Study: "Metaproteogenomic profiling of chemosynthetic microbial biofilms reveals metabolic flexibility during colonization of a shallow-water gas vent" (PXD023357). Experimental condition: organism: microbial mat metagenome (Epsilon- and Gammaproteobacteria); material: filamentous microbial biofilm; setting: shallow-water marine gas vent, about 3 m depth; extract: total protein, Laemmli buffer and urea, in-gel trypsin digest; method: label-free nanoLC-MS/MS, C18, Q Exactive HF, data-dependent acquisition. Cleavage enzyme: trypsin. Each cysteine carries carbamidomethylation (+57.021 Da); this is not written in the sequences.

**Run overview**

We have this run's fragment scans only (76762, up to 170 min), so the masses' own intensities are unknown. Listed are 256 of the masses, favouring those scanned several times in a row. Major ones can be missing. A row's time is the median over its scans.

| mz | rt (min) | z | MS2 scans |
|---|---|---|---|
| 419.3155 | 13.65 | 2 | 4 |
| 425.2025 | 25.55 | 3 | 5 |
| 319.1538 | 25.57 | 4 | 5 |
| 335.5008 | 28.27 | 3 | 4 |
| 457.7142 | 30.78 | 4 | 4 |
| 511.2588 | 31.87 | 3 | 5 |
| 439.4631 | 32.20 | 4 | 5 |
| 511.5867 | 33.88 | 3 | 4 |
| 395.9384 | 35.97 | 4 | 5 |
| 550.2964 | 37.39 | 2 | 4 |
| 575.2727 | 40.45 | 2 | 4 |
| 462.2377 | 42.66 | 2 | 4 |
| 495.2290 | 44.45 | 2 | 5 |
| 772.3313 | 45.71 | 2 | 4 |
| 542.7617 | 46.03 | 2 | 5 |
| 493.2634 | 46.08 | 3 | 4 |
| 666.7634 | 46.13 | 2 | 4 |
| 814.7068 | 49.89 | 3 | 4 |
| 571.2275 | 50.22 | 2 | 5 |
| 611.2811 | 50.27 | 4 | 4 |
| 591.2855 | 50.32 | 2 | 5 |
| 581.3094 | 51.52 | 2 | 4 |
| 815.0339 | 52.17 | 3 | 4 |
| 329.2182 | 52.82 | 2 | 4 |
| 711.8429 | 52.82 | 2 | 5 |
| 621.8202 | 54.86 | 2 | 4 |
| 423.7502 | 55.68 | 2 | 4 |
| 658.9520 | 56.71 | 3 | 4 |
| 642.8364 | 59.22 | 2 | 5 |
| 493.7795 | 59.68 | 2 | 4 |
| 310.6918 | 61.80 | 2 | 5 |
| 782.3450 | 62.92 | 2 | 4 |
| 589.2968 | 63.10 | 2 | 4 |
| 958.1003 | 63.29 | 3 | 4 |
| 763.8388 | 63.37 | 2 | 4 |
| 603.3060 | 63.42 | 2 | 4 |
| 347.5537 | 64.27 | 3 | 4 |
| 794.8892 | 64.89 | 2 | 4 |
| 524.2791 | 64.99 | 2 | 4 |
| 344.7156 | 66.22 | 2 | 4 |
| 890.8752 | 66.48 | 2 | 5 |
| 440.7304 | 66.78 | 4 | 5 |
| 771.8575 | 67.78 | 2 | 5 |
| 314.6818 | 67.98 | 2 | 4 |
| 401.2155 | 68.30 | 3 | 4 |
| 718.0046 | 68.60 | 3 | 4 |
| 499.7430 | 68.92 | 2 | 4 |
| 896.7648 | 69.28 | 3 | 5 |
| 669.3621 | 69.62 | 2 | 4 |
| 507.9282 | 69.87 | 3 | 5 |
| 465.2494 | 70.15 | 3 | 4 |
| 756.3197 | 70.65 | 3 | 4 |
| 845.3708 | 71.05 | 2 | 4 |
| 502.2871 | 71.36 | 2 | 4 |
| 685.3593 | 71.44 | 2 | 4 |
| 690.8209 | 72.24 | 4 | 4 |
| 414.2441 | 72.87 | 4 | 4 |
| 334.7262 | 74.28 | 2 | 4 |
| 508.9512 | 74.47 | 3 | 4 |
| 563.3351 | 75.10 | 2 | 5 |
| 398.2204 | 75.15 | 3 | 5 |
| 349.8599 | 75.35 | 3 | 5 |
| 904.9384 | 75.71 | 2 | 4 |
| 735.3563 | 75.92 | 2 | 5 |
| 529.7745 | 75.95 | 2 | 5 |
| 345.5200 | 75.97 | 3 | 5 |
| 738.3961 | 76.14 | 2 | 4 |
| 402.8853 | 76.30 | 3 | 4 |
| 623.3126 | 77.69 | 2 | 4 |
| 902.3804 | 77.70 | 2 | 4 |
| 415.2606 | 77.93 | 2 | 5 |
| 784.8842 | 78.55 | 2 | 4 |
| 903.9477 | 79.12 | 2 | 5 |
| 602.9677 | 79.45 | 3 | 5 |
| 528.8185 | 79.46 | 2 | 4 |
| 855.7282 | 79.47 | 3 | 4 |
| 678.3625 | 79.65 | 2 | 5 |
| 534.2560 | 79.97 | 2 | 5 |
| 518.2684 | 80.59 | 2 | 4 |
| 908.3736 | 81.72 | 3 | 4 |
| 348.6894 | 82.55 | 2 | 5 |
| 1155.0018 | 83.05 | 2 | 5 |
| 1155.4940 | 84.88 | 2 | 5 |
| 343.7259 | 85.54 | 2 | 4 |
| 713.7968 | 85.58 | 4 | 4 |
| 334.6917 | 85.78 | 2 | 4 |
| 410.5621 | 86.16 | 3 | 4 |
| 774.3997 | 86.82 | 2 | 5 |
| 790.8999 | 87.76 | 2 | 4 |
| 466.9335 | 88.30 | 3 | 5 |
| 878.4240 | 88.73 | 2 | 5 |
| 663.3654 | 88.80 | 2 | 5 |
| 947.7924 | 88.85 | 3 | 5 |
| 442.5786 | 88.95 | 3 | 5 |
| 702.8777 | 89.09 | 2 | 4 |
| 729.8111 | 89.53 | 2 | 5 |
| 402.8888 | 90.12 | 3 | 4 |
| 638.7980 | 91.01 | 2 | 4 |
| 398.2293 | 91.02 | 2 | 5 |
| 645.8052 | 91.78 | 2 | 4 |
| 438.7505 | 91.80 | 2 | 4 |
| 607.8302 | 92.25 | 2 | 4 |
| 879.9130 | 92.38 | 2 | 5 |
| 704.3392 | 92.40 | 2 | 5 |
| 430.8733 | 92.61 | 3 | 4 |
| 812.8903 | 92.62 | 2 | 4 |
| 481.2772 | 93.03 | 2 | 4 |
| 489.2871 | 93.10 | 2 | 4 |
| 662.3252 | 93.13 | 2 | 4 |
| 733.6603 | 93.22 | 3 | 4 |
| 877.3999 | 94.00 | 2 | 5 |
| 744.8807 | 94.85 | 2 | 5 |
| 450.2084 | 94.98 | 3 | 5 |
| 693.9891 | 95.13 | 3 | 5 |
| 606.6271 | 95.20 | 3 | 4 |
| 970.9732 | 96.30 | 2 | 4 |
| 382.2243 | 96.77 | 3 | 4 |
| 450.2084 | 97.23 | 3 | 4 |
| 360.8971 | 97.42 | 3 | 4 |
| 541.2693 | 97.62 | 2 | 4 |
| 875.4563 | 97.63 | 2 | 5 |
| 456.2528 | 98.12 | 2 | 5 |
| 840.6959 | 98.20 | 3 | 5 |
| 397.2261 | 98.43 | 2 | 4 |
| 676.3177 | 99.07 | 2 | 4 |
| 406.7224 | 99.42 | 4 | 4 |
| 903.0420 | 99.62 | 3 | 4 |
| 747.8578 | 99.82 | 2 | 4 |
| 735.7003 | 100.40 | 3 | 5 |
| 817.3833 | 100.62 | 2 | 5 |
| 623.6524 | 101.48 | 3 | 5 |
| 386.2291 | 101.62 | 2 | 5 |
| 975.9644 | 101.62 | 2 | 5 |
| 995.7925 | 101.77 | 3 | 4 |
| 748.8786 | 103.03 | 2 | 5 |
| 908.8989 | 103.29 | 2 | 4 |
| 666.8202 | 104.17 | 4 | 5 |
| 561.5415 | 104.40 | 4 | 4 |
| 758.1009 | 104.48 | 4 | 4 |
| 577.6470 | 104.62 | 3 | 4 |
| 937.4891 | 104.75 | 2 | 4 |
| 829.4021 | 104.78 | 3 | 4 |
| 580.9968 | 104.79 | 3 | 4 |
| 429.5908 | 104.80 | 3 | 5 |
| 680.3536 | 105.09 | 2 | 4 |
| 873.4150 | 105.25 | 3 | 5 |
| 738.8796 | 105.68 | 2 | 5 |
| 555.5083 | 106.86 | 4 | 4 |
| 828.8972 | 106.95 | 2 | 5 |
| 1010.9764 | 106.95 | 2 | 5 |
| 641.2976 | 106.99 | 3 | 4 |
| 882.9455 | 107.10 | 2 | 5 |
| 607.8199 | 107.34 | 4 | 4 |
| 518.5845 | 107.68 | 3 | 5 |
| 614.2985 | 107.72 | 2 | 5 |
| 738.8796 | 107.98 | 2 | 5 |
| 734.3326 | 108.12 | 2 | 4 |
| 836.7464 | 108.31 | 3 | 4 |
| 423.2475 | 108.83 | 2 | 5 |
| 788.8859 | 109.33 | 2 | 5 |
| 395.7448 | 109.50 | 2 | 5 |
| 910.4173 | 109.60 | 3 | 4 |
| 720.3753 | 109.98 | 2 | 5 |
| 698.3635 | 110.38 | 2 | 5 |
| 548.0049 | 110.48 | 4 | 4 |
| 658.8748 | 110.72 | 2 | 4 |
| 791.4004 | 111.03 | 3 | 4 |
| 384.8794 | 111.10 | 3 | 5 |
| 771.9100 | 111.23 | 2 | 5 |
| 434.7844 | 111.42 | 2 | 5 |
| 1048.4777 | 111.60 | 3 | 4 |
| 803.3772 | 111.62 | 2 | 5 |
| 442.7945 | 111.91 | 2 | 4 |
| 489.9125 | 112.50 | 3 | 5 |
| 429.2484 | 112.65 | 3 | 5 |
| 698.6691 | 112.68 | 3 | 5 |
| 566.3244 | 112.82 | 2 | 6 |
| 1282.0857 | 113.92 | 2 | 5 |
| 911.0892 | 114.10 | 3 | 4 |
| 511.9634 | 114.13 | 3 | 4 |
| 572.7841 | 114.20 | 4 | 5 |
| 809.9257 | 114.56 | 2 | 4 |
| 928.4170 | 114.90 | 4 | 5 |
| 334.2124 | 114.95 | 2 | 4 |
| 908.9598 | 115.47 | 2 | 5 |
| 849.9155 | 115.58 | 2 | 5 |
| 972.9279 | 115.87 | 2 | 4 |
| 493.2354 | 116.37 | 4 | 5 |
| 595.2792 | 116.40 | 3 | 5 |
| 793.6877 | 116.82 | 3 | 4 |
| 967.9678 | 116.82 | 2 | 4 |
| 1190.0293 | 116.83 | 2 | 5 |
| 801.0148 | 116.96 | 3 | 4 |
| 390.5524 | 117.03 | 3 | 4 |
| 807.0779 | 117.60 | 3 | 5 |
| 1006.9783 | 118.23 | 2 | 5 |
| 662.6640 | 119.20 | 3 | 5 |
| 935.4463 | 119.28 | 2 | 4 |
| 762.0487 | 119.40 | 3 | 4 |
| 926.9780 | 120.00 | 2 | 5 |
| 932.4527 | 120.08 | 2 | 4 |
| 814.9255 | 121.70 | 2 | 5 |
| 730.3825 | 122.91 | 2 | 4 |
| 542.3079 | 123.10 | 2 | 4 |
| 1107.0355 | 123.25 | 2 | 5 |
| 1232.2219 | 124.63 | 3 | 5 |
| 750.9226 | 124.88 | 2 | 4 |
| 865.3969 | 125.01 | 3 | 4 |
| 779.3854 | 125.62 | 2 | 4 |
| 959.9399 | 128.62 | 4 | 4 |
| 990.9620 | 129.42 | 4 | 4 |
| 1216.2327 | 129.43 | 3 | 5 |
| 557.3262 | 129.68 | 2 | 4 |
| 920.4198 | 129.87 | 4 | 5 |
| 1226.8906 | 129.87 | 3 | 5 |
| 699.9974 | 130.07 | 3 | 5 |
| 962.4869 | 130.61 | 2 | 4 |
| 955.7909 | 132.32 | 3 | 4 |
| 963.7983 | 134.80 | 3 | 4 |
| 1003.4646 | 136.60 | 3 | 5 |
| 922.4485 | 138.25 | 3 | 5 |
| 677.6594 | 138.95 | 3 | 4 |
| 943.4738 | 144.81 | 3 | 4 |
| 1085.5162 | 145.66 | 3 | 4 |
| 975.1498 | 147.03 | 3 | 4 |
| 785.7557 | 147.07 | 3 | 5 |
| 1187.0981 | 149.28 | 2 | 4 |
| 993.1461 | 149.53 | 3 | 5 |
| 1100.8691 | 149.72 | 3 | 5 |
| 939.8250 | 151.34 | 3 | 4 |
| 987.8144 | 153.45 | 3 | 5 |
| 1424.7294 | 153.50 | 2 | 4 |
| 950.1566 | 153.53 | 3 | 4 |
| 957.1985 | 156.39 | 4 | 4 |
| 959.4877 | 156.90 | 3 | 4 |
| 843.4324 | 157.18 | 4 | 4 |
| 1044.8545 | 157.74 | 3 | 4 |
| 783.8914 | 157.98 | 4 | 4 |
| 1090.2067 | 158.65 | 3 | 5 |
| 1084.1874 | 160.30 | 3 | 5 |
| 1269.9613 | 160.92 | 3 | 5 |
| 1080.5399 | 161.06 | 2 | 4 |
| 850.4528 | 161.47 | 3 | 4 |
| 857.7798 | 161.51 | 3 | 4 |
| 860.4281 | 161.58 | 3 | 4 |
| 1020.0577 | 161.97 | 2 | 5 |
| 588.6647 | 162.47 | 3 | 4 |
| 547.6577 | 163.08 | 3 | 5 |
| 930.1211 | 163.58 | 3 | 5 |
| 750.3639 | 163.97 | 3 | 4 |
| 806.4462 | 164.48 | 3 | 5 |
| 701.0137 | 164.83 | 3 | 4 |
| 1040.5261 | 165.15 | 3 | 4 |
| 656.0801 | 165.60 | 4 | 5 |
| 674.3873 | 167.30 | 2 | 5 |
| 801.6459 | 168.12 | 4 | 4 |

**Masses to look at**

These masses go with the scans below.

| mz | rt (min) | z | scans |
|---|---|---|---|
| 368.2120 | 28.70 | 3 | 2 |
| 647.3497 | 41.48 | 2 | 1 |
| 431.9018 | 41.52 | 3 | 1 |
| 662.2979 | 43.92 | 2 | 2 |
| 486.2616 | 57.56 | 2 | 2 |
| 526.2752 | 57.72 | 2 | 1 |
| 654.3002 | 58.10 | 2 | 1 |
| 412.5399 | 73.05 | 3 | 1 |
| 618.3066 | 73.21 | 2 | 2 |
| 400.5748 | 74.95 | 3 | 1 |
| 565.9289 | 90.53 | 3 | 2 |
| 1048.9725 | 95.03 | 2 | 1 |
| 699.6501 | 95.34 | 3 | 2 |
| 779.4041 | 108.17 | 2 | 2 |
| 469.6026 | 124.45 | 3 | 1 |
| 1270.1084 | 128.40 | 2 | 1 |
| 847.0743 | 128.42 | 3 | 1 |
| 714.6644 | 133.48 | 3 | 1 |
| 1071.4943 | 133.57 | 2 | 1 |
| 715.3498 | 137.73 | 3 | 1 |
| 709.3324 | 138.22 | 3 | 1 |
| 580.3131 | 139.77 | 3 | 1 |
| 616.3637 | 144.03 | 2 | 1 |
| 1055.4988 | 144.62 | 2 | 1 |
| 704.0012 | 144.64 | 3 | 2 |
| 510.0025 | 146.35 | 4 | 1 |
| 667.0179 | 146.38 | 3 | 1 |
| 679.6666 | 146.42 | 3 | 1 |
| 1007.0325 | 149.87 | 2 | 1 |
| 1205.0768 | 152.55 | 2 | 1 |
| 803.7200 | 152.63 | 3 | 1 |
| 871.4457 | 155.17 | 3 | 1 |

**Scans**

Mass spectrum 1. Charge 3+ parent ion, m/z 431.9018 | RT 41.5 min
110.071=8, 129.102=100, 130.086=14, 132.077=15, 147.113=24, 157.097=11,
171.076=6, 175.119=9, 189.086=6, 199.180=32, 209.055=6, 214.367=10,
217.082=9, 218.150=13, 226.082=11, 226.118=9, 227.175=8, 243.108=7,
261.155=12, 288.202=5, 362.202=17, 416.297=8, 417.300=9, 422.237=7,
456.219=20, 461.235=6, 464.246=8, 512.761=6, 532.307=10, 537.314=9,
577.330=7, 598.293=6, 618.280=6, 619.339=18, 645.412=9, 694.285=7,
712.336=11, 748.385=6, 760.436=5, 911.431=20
Proposed sequence: GVIIAQNHNEAK
Assignment confidence: almost certain
Not ruled out: none close
Peak identities: 110.071 immonium H, 129.102 a2, 130.086 y1-NH3, 147.113 y1, 157.097 b2, 199.180 internal II-CO, 218.150 y2, 227.175 internal II, 243.108 internal QN, 456.219 y8++, 461.235 y4, 512.761 y9++, 598.293 y5, 712.336 y6, 911.431 y8

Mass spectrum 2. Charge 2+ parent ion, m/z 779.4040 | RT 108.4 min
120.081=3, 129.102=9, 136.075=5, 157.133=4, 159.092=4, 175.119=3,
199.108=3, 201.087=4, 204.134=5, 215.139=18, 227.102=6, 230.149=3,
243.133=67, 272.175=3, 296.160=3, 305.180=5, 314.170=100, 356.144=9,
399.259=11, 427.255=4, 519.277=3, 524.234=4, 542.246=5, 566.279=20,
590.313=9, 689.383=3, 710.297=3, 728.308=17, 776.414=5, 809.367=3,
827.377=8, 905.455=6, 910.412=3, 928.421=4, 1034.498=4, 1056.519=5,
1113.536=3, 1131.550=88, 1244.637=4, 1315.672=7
Proposed sequence: LEALPEESVADVTKG
Assignment confidence: almost certain
Not ruled out: none close
Peak identities: 199.108 internal PE-CO, 201.087 internal EA, 204.134 y2, 215.139 a2, 227.102 internal PE, 230.149 internal TK, 243.133 b2, 296.160 b3-H2O, 305.180 y3, 314.170 b3, 356.144 internal PEE, 399.259 a4, 427.255 b4, 519.277 y5, 542.246 internal PEESV, 566.279 y11++, 590.313 y6, 689.383 y7, 776.414 y8, 905.455 y9, 1034.498 y10, 1113.536 y11-H2O, 1131.550 y11, 1244.637 y12, 1315.672 y13

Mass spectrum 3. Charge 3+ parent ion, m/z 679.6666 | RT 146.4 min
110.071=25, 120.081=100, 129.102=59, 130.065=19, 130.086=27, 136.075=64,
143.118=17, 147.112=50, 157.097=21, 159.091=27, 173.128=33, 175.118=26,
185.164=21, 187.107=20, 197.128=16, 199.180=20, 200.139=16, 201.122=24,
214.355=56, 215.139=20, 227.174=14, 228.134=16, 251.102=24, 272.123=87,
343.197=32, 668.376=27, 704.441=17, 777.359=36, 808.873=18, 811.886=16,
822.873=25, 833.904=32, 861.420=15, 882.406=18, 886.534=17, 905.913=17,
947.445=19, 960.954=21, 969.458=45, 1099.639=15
Proposed sequence: VGDVITGTVSSVTDFGAFVK with a calcium ion in place of two protons (+37.947 Da) (unlocalised)
Assignment confidence: about even
Not ruled out: none close
Peak identities: 120.081 immonium F, 129.102 a2, 130.086 y1-NH3, 147.112 y1, 157.097 b2, 173.128 internal TV-CO, 187.107 internal VS, 197.128 y3++, 201.122 internal TV, 215.139 internal IT, 272.123 b3, 668.376 y6, 777.359 y15++, 833.904 y16++, 960.954 y19-NH3++, 969.458 y19++

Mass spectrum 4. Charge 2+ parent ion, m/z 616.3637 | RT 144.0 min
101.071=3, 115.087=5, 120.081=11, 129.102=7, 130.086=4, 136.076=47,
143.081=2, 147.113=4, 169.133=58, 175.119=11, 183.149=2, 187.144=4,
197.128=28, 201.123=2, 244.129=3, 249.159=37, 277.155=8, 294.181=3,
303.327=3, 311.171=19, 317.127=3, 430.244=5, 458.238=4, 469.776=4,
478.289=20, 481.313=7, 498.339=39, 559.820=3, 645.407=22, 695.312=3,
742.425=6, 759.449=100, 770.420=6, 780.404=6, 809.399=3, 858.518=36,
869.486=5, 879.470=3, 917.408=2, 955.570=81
Proposed sequence: LYPVNFPLLR
Assignment confidence: almost certain
Not ruled out: none close
Peak identities: 120.081 immonium F, 136.076 immonium Y, 169.133 internal PV-CO, 175.119 y1, 197.128 internal PV, 249.159 a2, 277.155 b2, 311.171 internal PVN, 458.238 internal PVNF, 469.776 y8-NH3++, 478.289 y8++, 481.313 y4-NH3, 498.339 y4, 559.820 y9++, 645.407 y5, 742.425 y6-NH3, 759.449 y6, 858.518 y7, 955.570 y8

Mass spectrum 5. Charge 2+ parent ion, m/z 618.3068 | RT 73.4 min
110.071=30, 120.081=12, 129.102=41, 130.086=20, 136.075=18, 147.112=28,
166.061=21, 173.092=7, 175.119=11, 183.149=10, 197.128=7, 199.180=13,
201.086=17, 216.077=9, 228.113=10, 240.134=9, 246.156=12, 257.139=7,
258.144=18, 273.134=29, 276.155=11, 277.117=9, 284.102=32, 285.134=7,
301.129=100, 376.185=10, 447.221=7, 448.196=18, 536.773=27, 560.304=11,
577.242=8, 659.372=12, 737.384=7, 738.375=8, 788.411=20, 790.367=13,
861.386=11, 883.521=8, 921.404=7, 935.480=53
Proposed sequence: YHFEVANVEK
Assignment confidence: almost certain
Not ruled out: none close
Peak identities: 110.071 immonium H, 120.081 immonium F, 129.102 y1-H2O, 130.086 y1-NH3, 136.075 immonium Y, 147.112 y1, 257.139 internal HF-CO, 258.144 y2-H2O, 273.134 a2, 276.155 y2, 277.117 internal FE, 285.134 internal HF, 301.129 b2, 376.185 internal FEV, 447.221 internal FEVA, 448.196 b3, 536.773 y9++, 560.304 y5, 577.242 b4, 659.372 y6, 788.411 y7, 861.386 b7, 935.480 y8

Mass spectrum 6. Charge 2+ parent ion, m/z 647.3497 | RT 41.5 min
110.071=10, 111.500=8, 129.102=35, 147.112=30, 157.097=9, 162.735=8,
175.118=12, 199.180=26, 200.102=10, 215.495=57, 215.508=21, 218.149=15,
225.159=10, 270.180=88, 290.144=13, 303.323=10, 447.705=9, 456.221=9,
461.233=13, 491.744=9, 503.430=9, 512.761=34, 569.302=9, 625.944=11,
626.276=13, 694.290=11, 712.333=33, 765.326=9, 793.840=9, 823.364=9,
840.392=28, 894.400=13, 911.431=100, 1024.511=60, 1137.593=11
The same neutral mass as scan 1, at another charge and at about the same time. The peaks in common include scan 1's b2, y1, y2, y4, y6, y8, y8++ and y9++.
Proposed sequence: GVIIAQNHNEAK
Assignment confidence: almost certain
Not ruled out: none close
Peak identities: 110.071 immonium H, 129.102 a2, 147.112 y1, 157.097 b2, 200.102 internal AQ, 218.149 y2, 270.180 b3, 447.705 y8-NH3++, 456.221 y8++, 461.233 y4, 512.761 y9++, 569.302 y10++, 712.333 y6, 823.364 y7-NH3, 840.392 y7, 894.400 y8-NH3, 911.431 y8, 1024.511 y9, 1137.593 y10

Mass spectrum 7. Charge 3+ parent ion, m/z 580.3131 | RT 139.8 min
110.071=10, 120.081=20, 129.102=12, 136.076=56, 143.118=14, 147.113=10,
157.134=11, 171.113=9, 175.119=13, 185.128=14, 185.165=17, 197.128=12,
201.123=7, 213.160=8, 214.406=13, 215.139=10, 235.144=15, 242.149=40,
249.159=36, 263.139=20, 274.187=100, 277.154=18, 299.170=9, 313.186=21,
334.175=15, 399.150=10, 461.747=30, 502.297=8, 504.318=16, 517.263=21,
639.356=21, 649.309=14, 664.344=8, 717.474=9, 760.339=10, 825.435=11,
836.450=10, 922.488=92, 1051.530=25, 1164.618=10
Proposed sequence: GAIAVYIEPWHIDVR
Assignment confidence: highly likely
Not ruled out: none close
Peak identities: 110.071 immonium H, 136.076 immonium Y, 143.118 internal AV-CO, 157.134 internal AI-CO, 171.113 internal AV, 175.119 y1, 185.128 internal AI, 235.144 internal VY-CO, 242.149 b3, 249.159 internal YI-CO, 263.139 internal VY, 274.187 y2, 277.154 internal YI, 313.186 b4, 334.175 internal AVY, 461.747 y7++, 502.297 y4, 517.263 y8-H2O++, 639.356 y5, 649.309 internal PWHID, 664.344 y10++, 825.435 y6, 922.488 y7, 1051.530 y8, 1164.618 y9

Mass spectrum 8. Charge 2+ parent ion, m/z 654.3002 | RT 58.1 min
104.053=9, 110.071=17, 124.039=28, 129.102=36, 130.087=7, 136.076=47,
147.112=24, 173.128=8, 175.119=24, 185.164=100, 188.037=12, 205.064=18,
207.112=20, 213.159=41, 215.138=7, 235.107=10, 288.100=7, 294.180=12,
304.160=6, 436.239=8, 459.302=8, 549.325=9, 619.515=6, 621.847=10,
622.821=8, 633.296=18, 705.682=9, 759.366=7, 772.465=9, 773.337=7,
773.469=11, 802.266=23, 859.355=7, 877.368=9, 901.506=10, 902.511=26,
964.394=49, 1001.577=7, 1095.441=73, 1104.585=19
Proposed sequence: LVMSEDSHDFK
Assignment confidence: almost certain
Not ruled out: none close
Peak identities: 104.053 immonium M, 110.071 immonium H, 129.102 y1-H2O, 130.087 y1-NH3, 147.112 y1, 185.164 a2, 213.159 b2, 294.180 y2, 633.296 y5, 859.355 y7-H2O, 877.368 y7, 964.394 y8, 1095.441 y9

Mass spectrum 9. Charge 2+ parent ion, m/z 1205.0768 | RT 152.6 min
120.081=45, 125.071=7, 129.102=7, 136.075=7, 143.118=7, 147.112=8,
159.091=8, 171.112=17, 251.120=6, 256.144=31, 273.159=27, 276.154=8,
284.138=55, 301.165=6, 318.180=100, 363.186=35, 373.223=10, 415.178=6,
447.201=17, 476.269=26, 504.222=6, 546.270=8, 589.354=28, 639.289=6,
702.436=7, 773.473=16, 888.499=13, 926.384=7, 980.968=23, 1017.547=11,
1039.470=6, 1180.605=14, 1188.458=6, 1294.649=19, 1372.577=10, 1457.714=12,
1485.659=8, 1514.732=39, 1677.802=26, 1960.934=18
Proposed sequence: VAFMPWYGYNYEDAIIISEK
Assignment confidence: almost certain
Not ruled out: none close
Peak identities: 120.081 immonium F, 129.102 y1-H2O, 136.075 immonium Y, 143.118 a2, 147.112 y1, 159.091 immonium W, 171.112 b2, 256.144 internal PW-CO, 276.154 y2, 284.138 internal PW, 318.180 b3, 363.186 y3, 415.178 internal MPW, 447.201 internal PWY, 476.269 y4, 504.222 internal PWYG, 546.270 b5, 589.354 y5, 702.436 y6, 773.473 y7, 888.499 y8, 980.968 y16++, 1017.547 y9, 1180.605 y10, 1294.649 y11, 1457.714 y12, 1514.732 y13, 1677.802 y14, 1960.934 y16

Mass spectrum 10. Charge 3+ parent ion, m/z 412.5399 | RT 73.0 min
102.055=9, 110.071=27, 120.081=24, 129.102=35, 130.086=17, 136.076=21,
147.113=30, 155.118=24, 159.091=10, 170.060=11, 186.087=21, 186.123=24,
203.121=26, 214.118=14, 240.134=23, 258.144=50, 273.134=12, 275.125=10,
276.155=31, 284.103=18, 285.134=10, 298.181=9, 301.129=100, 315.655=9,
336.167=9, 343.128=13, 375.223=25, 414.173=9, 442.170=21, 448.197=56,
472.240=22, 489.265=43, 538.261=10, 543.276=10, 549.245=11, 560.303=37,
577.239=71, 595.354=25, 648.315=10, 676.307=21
Same neutral mass as scan 5, in a different charge state and at about the same time. The peaks in common include scan 5's b2, b3, b4, y1, y2 and y5.
Proposed sequence: YHFEVANVEK
Assignment confidence: almost certain
Not ruled out: none close
Peak identities: 102.055 immonium E, 110.071 immonium H, 120.081 immonium F, 129.102 y1-H2O, 130.086 y1-NH3, 136.076 immonium Y, 147.113 y1, 186.087 internal AN, 186.123 internal NV-CO, 214.118 internal NV, 258.144 y2-H2O, 273.134 a2, 276.155 y2, 285.134 internal HF, 301.129 b2, 375.223 y3, 414.173 internal HFE, 448.197 b3, 472.240 y4-NH3, 489.265 y4, 543.276 y5-NH3, 549.245 a4, 560.303 y5, 577.239 b4, 648.315 a5, 676.307 b5

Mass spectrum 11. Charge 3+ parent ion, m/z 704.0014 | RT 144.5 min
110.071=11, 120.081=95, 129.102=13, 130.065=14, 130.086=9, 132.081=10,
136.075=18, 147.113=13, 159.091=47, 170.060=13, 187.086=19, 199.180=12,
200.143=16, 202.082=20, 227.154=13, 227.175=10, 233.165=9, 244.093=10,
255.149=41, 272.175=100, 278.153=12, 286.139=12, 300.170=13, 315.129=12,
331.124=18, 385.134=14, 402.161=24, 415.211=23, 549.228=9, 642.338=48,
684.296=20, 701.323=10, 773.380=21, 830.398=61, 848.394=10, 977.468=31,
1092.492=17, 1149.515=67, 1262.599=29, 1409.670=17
Proposed sequence: WISNEAFLGDFGMGGLHMK
Assignment confidence: almost certain
Not ruled out: none close
Peak identities: 110.071 immonium H, 120.081 immonium F, 129.102 y1-H2O, 130.086 y1-NH3, 147.113 y1, 159.091 immonium W, 202.082 internal SN, 244.093 internal NE, 272.175 a2, 278.153 y2, 286.139 internal LGD, 300.170 b2, 315.129 internal NEA, 331.124 internal SNE, 402.161 internal SNEA, 415.211 y3, 642.338 y6, 684.296 b6-NH3, 701.323 b6, 773.380 y7, 830.398 y8, 848.394 b7, 977.468 y9, 1092.492 y10, 1149.515 y11, 1262.599 y12, 1409.670 y13

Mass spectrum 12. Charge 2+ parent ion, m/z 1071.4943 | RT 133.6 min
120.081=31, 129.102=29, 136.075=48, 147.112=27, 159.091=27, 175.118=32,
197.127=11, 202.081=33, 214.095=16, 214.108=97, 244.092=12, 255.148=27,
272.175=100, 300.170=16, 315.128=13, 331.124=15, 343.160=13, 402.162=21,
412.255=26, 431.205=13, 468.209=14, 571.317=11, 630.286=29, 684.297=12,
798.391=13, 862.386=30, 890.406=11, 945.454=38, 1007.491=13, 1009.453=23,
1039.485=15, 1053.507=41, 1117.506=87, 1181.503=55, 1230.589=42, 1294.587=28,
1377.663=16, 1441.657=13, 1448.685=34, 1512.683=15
Relative to scan 11, this peptide measures about 31.99 Da heavier. Recurring here: scan 11's b2 and y1. Moved by the same mass: scan 11's y8 to 862.386, y9 to 1009.453, y11 to 1181.503, y12 to 1294.587, y13 to 1441.657.
Proposed sequence: WISNEAFLGDFGM(ox)GGLHM(ox)K
Assignment confidence: almost certain
Not ruled out: none close
Peak identities: 120.081 immonium F, 129.102 y1-H2O, 147.112 y1, 159.091 immonium W, 272.175 a2, 300.170 b2, 315.128 internal NEA, 331.124 internal SNE, 402.162 internal SNEA, 431.205 y3, 630.286 b5, 684.297 b6-NH3, 798.391 y8-CH4SO, 862.386 y8, 945.454 y9-CH4SO, 1009.453 y9, 1039.485 prec-CH4SO++, 1117.506 y11-CH4SO, 1181.503 y11, 1230.589 y12-CH4SO, 1294.587 y12, 1377.663 y13-CH4SO, 1441.657 y13, 1448.685 y14-CH4SO, 1512.683 y14

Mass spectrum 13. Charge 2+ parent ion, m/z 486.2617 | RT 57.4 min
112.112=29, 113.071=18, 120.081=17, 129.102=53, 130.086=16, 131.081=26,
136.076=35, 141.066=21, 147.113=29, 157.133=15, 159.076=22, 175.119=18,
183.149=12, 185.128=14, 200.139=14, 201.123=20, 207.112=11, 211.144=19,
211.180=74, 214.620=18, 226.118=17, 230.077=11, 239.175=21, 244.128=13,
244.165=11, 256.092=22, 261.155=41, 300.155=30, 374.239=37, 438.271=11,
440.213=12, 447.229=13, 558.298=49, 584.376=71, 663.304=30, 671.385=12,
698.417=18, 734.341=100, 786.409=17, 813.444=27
Proposed sequence: GTDNPILNK
Assignment confidence: about even
Not ruled out: GTDNPIINK (about even)
Peak identities (first sequence): 129.102 y1-H2O, 130.086 y1-NH3, 131.081 a2, 141.066 b2-H2O, 147.113 y1, 159.076 b2, 244.128 y2-NH3, 244.165 y4++, 256.092 b3-H2O, 261.155 y2, 374.239 y3, 438.271 internal NPIL, 440.213 internal DNPI, 584.376 y5, 698.417 y6, 813.444 y7

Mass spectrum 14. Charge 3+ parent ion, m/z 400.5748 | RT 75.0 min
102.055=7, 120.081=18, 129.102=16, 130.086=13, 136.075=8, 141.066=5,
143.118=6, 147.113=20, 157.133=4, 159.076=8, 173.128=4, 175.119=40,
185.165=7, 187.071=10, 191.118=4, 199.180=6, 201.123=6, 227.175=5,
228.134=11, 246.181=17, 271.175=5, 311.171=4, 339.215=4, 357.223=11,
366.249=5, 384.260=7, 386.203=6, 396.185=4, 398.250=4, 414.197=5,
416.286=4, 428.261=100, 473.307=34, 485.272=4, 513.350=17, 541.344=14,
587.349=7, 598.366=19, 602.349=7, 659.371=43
Proposed sequence: RLSALGEGGLVK
Assignment confidence: almost certain
Not ruled out: none close
Peak identities: 102.055 immonium E, 129.102 y1-H2O, 130.086 y1-NH3, 141.066 internal SA-H2O, 147.113 y1, 159.076 internal SA, 173.128 internal LS-CO, 187.071 internal GE, 201.123 internal LS, 228.134 internal GGL, 246.181 y2, 271.175 b5++, 339.215 b3-H2O, 357.223 b3, 416.286 y4, 428.261 b4, 473.307 y5, 513.350 a5, 541.344 b5, 598.366 b6, 602.349 y6, 659.371 y7

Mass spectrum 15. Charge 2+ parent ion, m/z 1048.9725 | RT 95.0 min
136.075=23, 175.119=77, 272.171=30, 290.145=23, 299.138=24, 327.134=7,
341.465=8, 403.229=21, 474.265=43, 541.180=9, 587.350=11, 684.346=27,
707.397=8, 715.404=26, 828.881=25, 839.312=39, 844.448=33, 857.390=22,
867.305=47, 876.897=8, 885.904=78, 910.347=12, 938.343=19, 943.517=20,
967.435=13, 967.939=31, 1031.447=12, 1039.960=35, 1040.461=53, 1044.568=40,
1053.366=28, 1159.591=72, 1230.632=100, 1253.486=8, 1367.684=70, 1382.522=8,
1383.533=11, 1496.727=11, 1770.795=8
Proposed sequence: YYGGCEHADTVEQLAIDR
Assignment confidence: almost certain
Not ruled out: none close
Peak identities: 136.075 immonium Y, 175.119 y1, 290.145 y2, 299.138 a2, 327.134 b2, 403.229 y3, 474.265 y4, 587.350 y5, 684.346 y12++, 715.404 y6, 828.881 y14++, 839.312 a7, 844.448 y7, 857.390 y15++, 867.305 b7, 876.897 y16-H2O++, 885.904 y16++, 910.347 a8, 938.343 b8, 943.517 y8, 967.435 y17++, 1039.960 prec-H2O++, 1040.461 prec-NH3++, 1044.568 y9, 1053.366 b9, 1159.591 y10, 1230.632 y11, 1253.486 b11, 1367.684 y12, 1382.522 b12, 1383.533 b12 iso1, 1496.727 y13, 1770.795 y16

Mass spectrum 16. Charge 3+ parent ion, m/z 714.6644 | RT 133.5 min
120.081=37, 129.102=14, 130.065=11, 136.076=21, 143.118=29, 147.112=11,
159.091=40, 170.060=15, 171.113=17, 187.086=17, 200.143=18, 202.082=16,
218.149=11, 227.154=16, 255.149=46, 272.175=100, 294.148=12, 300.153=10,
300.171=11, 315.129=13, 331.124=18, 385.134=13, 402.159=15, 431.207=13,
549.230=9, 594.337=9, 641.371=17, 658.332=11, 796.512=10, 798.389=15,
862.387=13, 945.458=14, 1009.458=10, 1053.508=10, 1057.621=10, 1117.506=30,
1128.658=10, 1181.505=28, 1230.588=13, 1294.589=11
Same neutral mass as scan 12, at another charge and at about the same time. The peaks in common include that scan's b2, y1, y3, y8, y9, y11 and y12.
Proposed sequence: WISNEAFLGDFGM(ox)GGLHM(ox)K
Assignment confidence: almost certain
Not ruled out: none close
Peak identities: 120.081 immonium F, 129.102 y1-H2O, 147.112 y1, 159.091 immonium W, 272.175 a2, 294.148 y2, 300.171 b2, 315.129 internal NEA, 331.124 internal SNE, 402.159 internal SNEA, 431.207 y3, 594.337 y6-CH4SO, 658.332 y6, 798.389 y8-CH4SO, 862.387 y8, 945.458 y9-CH4SO, 1009.458 y9, 1117.506 y11-CH4SO, 1181.505 y11, 1230.588 y12-CH4SO, 1294.589 y12

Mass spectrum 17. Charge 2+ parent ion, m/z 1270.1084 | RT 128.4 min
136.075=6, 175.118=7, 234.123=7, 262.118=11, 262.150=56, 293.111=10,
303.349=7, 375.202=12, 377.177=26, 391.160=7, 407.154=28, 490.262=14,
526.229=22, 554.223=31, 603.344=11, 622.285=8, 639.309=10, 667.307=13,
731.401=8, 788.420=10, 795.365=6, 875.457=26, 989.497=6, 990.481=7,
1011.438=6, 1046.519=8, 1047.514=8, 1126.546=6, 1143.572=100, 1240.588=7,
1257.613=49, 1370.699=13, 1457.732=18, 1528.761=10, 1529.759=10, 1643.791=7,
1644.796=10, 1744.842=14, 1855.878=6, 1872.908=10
Proposed sequence: YENFIQTDASINPGNSGGALIDSR
Assignment confidence: almost certain
Not ruled out: none close
Peak identities: 136.075 immonium Y, 175.118 y1, 234.123 internal NF-CO, 262.118 internal NF, 262.150 y2, 293.111 b2, 375.202 internal NFI, 377.177 y3, 391.160 internal ENF, 407.154 b3, 490.262 y4, 526.229 a4, 554.223 b4, 603.344 y5, 639.309 a5, 667.307 b5, 731.401 y7, 788.420 y8, 795.365 b6, 875.457 y9, 989.497 y10, 1011.438 b8, 1046.519 y11, 1047.514 y11 iso1, 1126.546 y12-NH3, 1143.572 y12, 1240.588 y13-NH3, 1257.613 y13, 1370.699 y14, 1457.732 y15, 1528.761 y16, 1529.759 y16 iso1, 1643.791 y17, 1644.796 y17 iso1, 1744.842 y18, 1855.878 y19-NH3, 1872.908 y19

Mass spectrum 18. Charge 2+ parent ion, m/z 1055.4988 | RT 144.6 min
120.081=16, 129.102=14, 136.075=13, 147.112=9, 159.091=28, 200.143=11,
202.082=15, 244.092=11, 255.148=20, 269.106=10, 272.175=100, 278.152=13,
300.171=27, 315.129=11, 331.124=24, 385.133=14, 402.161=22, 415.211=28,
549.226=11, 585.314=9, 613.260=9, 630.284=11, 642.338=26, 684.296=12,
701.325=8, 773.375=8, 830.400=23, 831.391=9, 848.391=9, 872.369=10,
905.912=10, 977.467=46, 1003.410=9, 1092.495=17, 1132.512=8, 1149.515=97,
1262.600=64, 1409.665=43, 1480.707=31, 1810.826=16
Same neutral mass as scan 11, at another charge and at about the same time. Recurring here: that scan's y6, y7, y8, y9, y10, y11, y12 and y13.
Proposed sequence: WISNEAFLGDFGMGGLHMK
Assignment confidence: almost certain
Not ruled out: none close
Peak identities: 120.081 immonium F, 129.102 y1-H2O, 147.112 y1, 159.091 immonium W, 202.082 internal SN, 244.092 internal NE, 269.106 internal HM, 272.175 a2, 278.152 y2, 300.171 b2, 315.129 internal NEA, 331.124 internal SNE, 402.161 internal SNEA, 415.211 y3, 585.314 y5, 613.260 b5-NH3, 630.284 b5, 642.338 y6, 684.296 b6-NH3, 701.325 b6, 773.375 y7, 830.400 y8, 848.391 b7, 905.912 y17++, 977.467 y9, 1092.495 y10, 1149.515 y11, 1262.600 y12, 1409.665 y13, 1480.707 y14, 1810.826 y17

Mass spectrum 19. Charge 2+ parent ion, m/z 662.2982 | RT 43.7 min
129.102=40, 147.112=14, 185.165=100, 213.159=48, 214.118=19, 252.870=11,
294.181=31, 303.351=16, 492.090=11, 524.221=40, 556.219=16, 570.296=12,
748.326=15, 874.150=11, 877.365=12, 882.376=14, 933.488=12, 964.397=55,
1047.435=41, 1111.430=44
Compared with scan 8, this peptide measures about 16.00 Da heavier. Recurring here: scan 8's b2, y1, y2, y7 and y8. Moved by the same mass: scan 8's y9 to 1111.430.
Proposed sequence: LVM(ox)SEDSHDFK
Assignment confidence: almost certain
Not ruled out: none close
Peak identities: 129.102 y1-H2O, 147.112 y1, 185.165 a2, 213.159 b2, 294.181 y2, 524.221 y9-CH4SO++, 556.219 y9++, 748.326 y6, 877.365 y7, 964.397 y8, 1047.435 y9-CH4SO, 1111.430 y9

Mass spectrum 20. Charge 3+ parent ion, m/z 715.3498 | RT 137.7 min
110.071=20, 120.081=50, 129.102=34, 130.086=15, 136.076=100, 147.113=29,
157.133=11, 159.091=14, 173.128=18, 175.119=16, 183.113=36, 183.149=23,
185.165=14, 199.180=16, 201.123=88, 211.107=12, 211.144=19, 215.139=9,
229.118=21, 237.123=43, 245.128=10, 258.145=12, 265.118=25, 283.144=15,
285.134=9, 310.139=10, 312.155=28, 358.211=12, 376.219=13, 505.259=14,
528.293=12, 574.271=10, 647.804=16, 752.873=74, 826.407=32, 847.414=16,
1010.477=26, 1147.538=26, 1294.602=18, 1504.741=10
Proposed sequence: TYDMKPEMSAKEVGMAVQK with an M+1 precursor
Assignment confidence: about even
Not ruled out: none close
Peak identities: 129.102 y1-H2O, 130.086 y1-NH3, 136.076 immonium Y, 147.113 y1, 237.123 a2, 258.145 y2-NH3, 265.118 b2, 752.873 y14++, 1504.741 y14

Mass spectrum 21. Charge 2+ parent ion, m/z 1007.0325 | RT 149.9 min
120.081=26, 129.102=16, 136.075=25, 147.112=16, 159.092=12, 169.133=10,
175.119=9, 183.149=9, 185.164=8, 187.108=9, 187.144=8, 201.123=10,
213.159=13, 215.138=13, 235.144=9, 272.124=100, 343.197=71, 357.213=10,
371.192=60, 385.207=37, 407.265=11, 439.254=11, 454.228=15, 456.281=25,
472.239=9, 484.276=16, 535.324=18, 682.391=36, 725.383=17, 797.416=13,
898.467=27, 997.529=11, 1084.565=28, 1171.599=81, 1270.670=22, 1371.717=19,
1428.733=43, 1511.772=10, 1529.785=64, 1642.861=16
Proposed sequence: unknown

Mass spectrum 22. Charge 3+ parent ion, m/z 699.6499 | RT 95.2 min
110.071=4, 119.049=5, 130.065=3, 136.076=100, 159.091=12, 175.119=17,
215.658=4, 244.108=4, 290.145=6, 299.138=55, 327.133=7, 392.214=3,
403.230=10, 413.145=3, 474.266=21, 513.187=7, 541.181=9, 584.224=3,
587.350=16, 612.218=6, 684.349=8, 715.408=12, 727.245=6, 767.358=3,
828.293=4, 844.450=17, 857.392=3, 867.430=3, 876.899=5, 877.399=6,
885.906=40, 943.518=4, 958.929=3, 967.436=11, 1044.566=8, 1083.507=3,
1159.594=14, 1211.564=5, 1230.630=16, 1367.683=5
Same neutral mass as scan 15, in a different charge state and at about the same time. Recurring here: scan 15's y9, y10, y11, y12, y12++, y15++, y16++ and y17++.
Proposed sequence: YYGGCEHADTVEQLAIDR
Assignment confidence: almost certain
Not ruled out: none close
Peak identities: 110.071 immonium H, 136.076 immonium Y, 175.119 y1, 290.145 y2, 299.138 a2, 327.133 b2, 403.230 y3, 474.266 y4, 587.350 y5, 684.349 y12++, 715.408 y6, 844.450 y7, 857.392 y15++, 876.899 y16-H2O++, 877.399 y16-NH3++, 885.906 y16++, 943.518 y8, 958.929 y17-NH3++, 967.436 y17++, 1044.566 y9, 1159.594 y10, 1230.630 y11, 1367.683 y12

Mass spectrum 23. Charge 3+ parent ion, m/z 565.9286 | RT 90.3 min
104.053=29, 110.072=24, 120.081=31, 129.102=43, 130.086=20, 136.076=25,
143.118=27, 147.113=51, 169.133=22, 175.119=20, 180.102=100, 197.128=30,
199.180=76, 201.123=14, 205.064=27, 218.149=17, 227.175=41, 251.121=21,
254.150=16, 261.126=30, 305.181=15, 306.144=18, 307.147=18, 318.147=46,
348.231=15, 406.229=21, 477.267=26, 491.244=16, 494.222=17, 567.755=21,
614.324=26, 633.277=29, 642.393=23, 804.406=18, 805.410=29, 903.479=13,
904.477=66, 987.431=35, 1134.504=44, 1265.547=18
Proposed sequence: no peptide assigned

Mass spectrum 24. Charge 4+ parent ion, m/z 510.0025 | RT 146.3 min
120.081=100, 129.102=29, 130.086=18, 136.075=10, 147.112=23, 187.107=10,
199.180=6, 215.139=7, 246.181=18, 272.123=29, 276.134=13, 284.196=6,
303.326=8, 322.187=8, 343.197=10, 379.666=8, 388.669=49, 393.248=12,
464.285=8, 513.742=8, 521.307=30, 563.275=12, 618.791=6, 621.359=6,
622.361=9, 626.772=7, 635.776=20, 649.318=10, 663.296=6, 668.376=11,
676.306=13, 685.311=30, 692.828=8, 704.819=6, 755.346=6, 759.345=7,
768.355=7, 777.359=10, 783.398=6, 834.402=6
Proposed sequence: VGDVITGTVSSVTDFGAFVK + a calcium ion in place of two protons (+37.947 Da) (site open)
Assignment confidence: about even
Not ruled out: none close
Peak identities: 120.081 immonium F, 129.102 a2, 130.086 y1-NH3, 147.112 y1, 187.107 internal VS, 215.139 internal IT, 246.181 y2, 272.123 b3, 276.134 internal FGA, 393.248 y3, 464.285 y4, 521.307 y5, 668.376 y6, 768.355 y15-H2O++, 777.359 y15++

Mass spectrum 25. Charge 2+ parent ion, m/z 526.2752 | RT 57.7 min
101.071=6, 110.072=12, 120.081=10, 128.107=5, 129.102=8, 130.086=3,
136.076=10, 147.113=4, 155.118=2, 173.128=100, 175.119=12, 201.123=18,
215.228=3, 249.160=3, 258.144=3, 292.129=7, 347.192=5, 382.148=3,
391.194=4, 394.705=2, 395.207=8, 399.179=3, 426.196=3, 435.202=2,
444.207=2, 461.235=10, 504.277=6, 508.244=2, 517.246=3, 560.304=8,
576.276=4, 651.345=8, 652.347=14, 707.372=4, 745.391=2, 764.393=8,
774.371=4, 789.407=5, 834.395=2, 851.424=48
Proposed sequence: TVSGFVNAEK
Assignment confidence: almost certain
Not ruled out: none close
Peak identities: 120.081 immonium F, 129.102 y1-H2O, 130.086 y1-NH3, 147.113 y1, 173.128 a2, 201.123 b2, 258.144 y2-H2O, 292.129 internal SGF, 347.192 y3, 391.194 internal VSGF, 444.207 y4-NH3, 461.235 y4, 560.304 y5, 707.372 y6, 764.393 y7, 834.395 y8-NH3, 851.424 y8

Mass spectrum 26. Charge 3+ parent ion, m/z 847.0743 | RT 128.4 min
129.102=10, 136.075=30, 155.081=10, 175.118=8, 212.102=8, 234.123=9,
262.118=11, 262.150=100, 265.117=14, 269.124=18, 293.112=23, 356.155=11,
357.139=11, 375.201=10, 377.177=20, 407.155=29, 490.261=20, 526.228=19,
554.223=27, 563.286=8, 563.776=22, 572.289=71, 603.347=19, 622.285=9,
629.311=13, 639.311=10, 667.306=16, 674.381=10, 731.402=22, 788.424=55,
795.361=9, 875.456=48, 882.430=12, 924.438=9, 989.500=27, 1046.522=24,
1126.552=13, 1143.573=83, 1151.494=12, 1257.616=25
The same neutral mass as scan 17, in a different charge state and at about the same time. Recurring here: that scan's y5, y7, y8, y9, y10, y11, y12 and y13.
Proposed sequence: YENFIQTDASINPGNSGGALIDSR
Assignment confidence: almost certain
Not ruled out: none close
Peak identities: 136.075 immonium Y, 155.081 internal PG, 175.118 y1, 212.102 internal NP, 234.123 internal NF-CO, 262.118 internal NF, 262.150 y2, 265.117 a2, 269.124 internal NPG, 293.112 b2, 356.155 internal PGNS, 375.201 internal NFI, 377.177 y3, 407.155 b3, 490.261 y4, 526.228 a4, 554.223 b4, 563.286 y12-H2O++, 563.776 y12-NH3++, 572.289 y12++, 603.347 y5, 629.311 y13++, 639.311 a5, 667.306 b5, 674.381 y6, 731.402 y7, 788.424 y8, 795.361 b6, 875.456 y9, 989.500 y10, 1046.522 y11, 1126.552 y12-NH3, 1143.573 y12, 1151.494 b10-H2O, 1257.616 y13

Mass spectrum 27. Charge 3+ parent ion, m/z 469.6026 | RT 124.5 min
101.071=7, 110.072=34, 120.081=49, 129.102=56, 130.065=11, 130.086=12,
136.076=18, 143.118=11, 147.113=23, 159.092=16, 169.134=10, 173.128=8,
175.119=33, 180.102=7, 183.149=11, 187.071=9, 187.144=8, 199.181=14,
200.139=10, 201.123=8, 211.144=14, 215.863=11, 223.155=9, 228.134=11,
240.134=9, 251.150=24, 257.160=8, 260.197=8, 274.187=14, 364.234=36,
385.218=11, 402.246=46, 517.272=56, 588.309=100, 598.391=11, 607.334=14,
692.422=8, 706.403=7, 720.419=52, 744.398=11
Proposed sequence: ILHIWGVADQVR
Assignment confidence: almost certain
Not ruled out: none close
Peak identities: 101.071 immonium Q, 110.072 immonium H, 159.092 immonium W, 175.119 y1, 187.071 internal AD, 199.181 a2, 200.139 internal QV-CO, 223.155 internal LH-CO, 228.134 internal QV, 251.150 internal LH, 257.160 y2-NH3, 274.187 y2, 364.234 b3, 385.218 y3-NH3, 402.246 y3, 517.272 y4, 588.309 y5, 692.422 a6, 720.419 b6, 744.398 y7

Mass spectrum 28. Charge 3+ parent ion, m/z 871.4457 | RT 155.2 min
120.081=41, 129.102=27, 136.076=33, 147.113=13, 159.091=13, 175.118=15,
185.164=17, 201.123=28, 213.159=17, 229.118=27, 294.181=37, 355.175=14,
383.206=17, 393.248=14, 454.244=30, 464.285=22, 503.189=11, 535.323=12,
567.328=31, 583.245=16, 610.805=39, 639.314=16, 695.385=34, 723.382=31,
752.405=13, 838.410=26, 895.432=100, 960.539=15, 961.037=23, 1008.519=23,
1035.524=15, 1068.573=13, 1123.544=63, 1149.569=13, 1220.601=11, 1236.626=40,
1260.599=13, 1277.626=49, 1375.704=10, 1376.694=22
Proposed sequence: APWVIQGPGENAGVIDIGDGMAAVFK
Assignment confidence: highly likely
Not ruled out: none close
Peak identities: 120.081 immonium F, 129.102 y1-H2O, 147.113 y1, 159.091 immonium W, 185.164 internal VI-CO, 201.123 internal ID-CO, 213.159 internal VI, 229.118 internal ID, 294.181 y2, 355.175 b3, 383.206 internal PWV, 393.248 y3, 454.244 b4, 464.285 y4, 535.323 y5, 567.328 b5, 695.385 b6, 723.382 y7, 752.405 b7, 838.410 y8, 895.432 y9, 1008.519 y10, 1035.524 b10, 1123.544 y11, 1149.569 b11, 1220.601 b12, 1236.626 y12, 1260.599 b13-NH3, 1277.626 b13, 1376.694 b14

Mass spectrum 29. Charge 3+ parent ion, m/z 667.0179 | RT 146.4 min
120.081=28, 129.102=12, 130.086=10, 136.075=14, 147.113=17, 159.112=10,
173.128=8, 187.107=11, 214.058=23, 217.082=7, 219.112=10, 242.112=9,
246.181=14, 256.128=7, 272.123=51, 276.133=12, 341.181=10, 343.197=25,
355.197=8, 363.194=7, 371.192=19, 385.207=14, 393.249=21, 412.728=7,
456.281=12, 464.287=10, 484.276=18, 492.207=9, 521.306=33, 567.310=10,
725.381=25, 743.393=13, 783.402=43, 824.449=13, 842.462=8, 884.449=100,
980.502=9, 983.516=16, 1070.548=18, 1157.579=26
Proposed sequence: VGDVITGTVSSVTDFGAFVK
Assignment confidence: almost certain
Not ruled out: none close
Peak identities: 120.081 immonium F, 129.102 a2, 130.086 y1-NH3, 147.113 y1, 159.112 internal VS-CO, 187.107 internal VS, 217.082 internal TD, 219.112 internal AF, 246.181 y2, 272.123 b3, 276.133 internal FGA, 343.197 a4, 371.192 b4, 385.207 internal GDVI, 393.249 y3, 456.281 a5, 464.287 y4, 484.276 b5, 521.306 y5, 567.310 b6-H2O, 725.381 b8-H2O, 743.393 b8, 783.402 y7, 824.449 b9-H2O, 842.462 b9, 884.449 y8, 983.516 y9, 1070.548 y10, 1157.579 y11

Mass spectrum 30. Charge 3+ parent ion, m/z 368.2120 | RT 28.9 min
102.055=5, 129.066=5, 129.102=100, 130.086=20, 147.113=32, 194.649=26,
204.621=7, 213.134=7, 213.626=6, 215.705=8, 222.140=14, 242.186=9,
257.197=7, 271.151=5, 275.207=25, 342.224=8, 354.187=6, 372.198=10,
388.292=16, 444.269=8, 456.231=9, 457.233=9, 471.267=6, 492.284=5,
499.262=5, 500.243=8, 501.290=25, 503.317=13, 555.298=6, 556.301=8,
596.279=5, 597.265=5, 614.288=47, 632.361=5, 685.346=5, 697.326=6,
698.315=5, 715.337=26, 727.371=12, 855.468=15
Proposed sequence: TNRVEDIKK
Assignment confidence: almost certain
Not ruled out: none close
Peak identities: 102.055 immonium E, 129.102 y1-H2O, 130.086 y1-NH3, 147.113 y1, 194.649 y3++, 242.186 internal IK, 257.197 y2-H2O, 271.151 internal NR, 275.207 y2, 354.187 b3-H2O, 372.198 b3, 388.292 y3, 444.269 y7++, 471.267 b4, 492.284 y8-H2O++, 499.262 internal NRVE, 500.243 internal RVED, 501.290 y8++, 503.317 y4, 632.361 y5, 697.326 b6-H2O, 698.315 b6-NH3, 715.337 b6

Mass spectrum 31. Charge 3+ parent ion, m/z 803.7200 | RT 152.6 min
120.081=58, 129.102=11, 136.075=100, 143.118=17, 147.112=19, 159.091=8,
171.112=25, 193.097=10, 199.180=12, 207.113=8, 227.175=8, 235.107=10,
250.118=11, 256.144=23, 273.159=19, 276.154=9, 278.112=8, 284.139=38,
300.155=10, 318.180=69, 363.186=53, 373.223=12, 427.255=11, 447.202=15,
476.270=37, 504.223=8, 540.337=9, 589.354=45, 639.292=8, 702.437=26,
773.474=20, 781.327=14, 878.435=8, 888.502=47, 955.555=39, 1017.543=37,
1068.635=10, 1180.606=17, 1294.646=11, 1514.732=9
Same neutral mass as scan 9, in a different charge state and at about the same time. Shared peaks include that scan's y5, y6, y7, y8, y9, y10, y11 and y13.
Proposed sequence: VAFMPWYGYNYEDAIIISEK
Assignment confidence: almost certain
Not ruled out: none close
Peak identities: 120.081 immonium F, 129.102 y1-H2O, 136.075 immonium Y, 143.118 a2, 147.112 y1, 159.091 immonium W, 171.112 b2, 199.180 internal II-CO, 227.175 internal II, 250.118 internal YN-CO, 256.144 internal PW-CO, 276.154 y2, 278.112 internal YN, 284.139 internal PW, 300.155 internal DAI, 318.180 b3, 363.186 y3, 447.202 internal PWY, 476.270 y4, 504.223 internal PWYG, 589.354 y5, 702.437 y6, 773.474 y7, 781.327 internal PWYGYN, 888.502 y8, 1017.543 y9, 1180.606 y10, 1294.646 y11, 1514.732 y13

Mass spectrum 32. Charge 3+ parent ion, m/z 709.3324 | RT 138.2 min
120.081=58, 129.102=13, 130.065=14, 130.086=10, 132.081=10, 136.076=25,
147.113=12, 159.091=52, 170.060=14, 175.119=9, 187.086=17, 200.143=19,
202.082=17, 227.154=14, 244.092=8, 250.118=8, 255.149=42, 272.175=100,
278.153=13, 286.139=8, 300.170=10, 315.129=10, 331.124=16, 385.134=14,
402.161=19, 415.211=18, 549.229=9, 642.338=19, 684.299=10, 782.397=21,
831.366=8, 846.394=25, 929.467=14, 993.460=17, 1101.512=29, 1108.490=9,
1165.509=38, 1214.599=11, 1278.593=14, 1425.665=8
Against scan 16, the neutral mass is about 16.00 Da lighter. Recurring here: that scan's b2 and y1. Shifted by that mass: scan 16's y2 to 278.153, y3 to 415.211, y6 to 642.338, y8 to 846.394, y9 to 993.460.
Proposed sequence: WISNEAFLGDFGM(ox)GGLHMK
Assignment confidence: almost certain
Not ruled out: none close
Peak identities: 120.081 immonium F, 129.102 y1-H2O, 130.086 y1-NH3, 147.113 y1, 159.091 immonium W, 202.082 internal SN, 244.092 internal NE, 272.175 a2, 278.153 y2, 286.139 internal LGD, 300.170 b2, 315.129 internal NEA, 331.124 internal SNE, 402.161 internal SNEA, 415.211 y3, 642.338 y6, 684.299 b6-NH3, 782.397 y8-CH4SO, 831.366 b7-NH3, 846.394 y8, 929.467 y9-CH4SO, 993.460 y9, 1101.512 y11-CH4SO, 1108.490 y10, 1165.509 y11, 1214.599 y12-CH4SO, 1278.593 y12, 1425.665 y13

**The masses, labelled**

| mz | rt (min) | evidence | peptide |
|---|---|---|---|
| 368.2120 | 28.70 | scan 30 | TNRVEDIKK |
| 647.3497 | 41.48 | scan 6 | GVIIAQNHNEAK |
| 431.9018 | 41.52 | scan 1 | GVIIAQNHNEAK |
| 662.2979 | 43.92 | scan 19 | LVM(ox)SEDSHDFK |
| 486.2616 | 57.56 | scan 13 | GTDNPILNK (I or L uncertain) |
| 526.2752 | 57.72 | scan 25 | TVSGFVNAEK |
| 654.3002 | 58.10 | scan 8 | LVMSEDSHDFK |
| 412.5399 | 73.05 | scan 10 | YHFEVANVEK |
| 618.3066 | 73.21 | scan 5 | YHFEVANVEK |
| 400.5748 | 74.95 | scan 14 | RLSALGEGGLVK |
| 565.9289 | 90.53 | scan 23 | not assigned |
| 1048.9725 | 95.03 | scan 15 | YYGGCEHADTVEQLAIDR |
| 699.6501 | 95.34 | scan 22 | YYGGCEHADTVEQLAIDR |
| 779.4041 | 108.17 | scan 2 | LEALPEESVADVTKG |
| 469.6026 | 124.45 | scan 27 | ILHIWGVADQVR |
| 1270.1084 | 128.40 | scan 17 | YENFIQTDASINPGNSGGALIDSR |
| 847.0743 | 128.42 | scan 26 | YENFIQTDASINPGNSGGALIDSR |
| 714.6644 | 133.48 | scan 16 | WISNEAFLGDFGM(ox)GGLHM(ox)K |
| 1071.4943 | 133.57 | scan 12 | WISNEAFLGDFGM(ox)GGLHM(ox)K |
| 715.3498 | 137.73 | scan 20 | TYDMKPEMSAKEVGMAVQK with an M+1 precursor (uncertain) |
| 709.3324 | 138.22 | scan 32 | WISNEAFLGDFGM(ox)GGLHMK |
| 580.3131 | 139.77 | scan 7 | GAIAVYIEPWHIDVR |
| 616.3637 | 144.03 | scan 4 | LYPVNFPLLR |
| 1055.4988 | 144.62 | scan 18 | WISNEAFLGDFGMGGLHMK |
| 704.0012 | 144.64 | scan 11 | WISNEAFLGDFGMGGLHMK |
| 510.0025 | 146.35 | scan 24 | VGDVITGTVSSVTDFGAFVK and a calcium ion in place of two protons (+37.947 Da), position not fixed by the fragments (only a guess) |
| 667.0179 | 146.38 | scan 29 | VGDVITGTVSSVTDFGAFVK |
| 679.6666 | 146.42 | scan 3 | VGDVITGTVSSVTDFGAFVK plus a calcium ion in place of two protons (+37.947 Da), site not determined (only a guess) |
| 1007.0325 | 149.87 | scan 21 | not assigned |
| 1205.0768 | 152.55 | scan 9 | VAFMPWYGYNYEDAIIISEK |
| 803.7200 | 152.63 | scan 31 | VAFMPWYGYNYEDAIIISEK |
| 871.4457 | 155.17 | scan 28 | APWVIQGPGENAGVIDIGDGMAAVFK |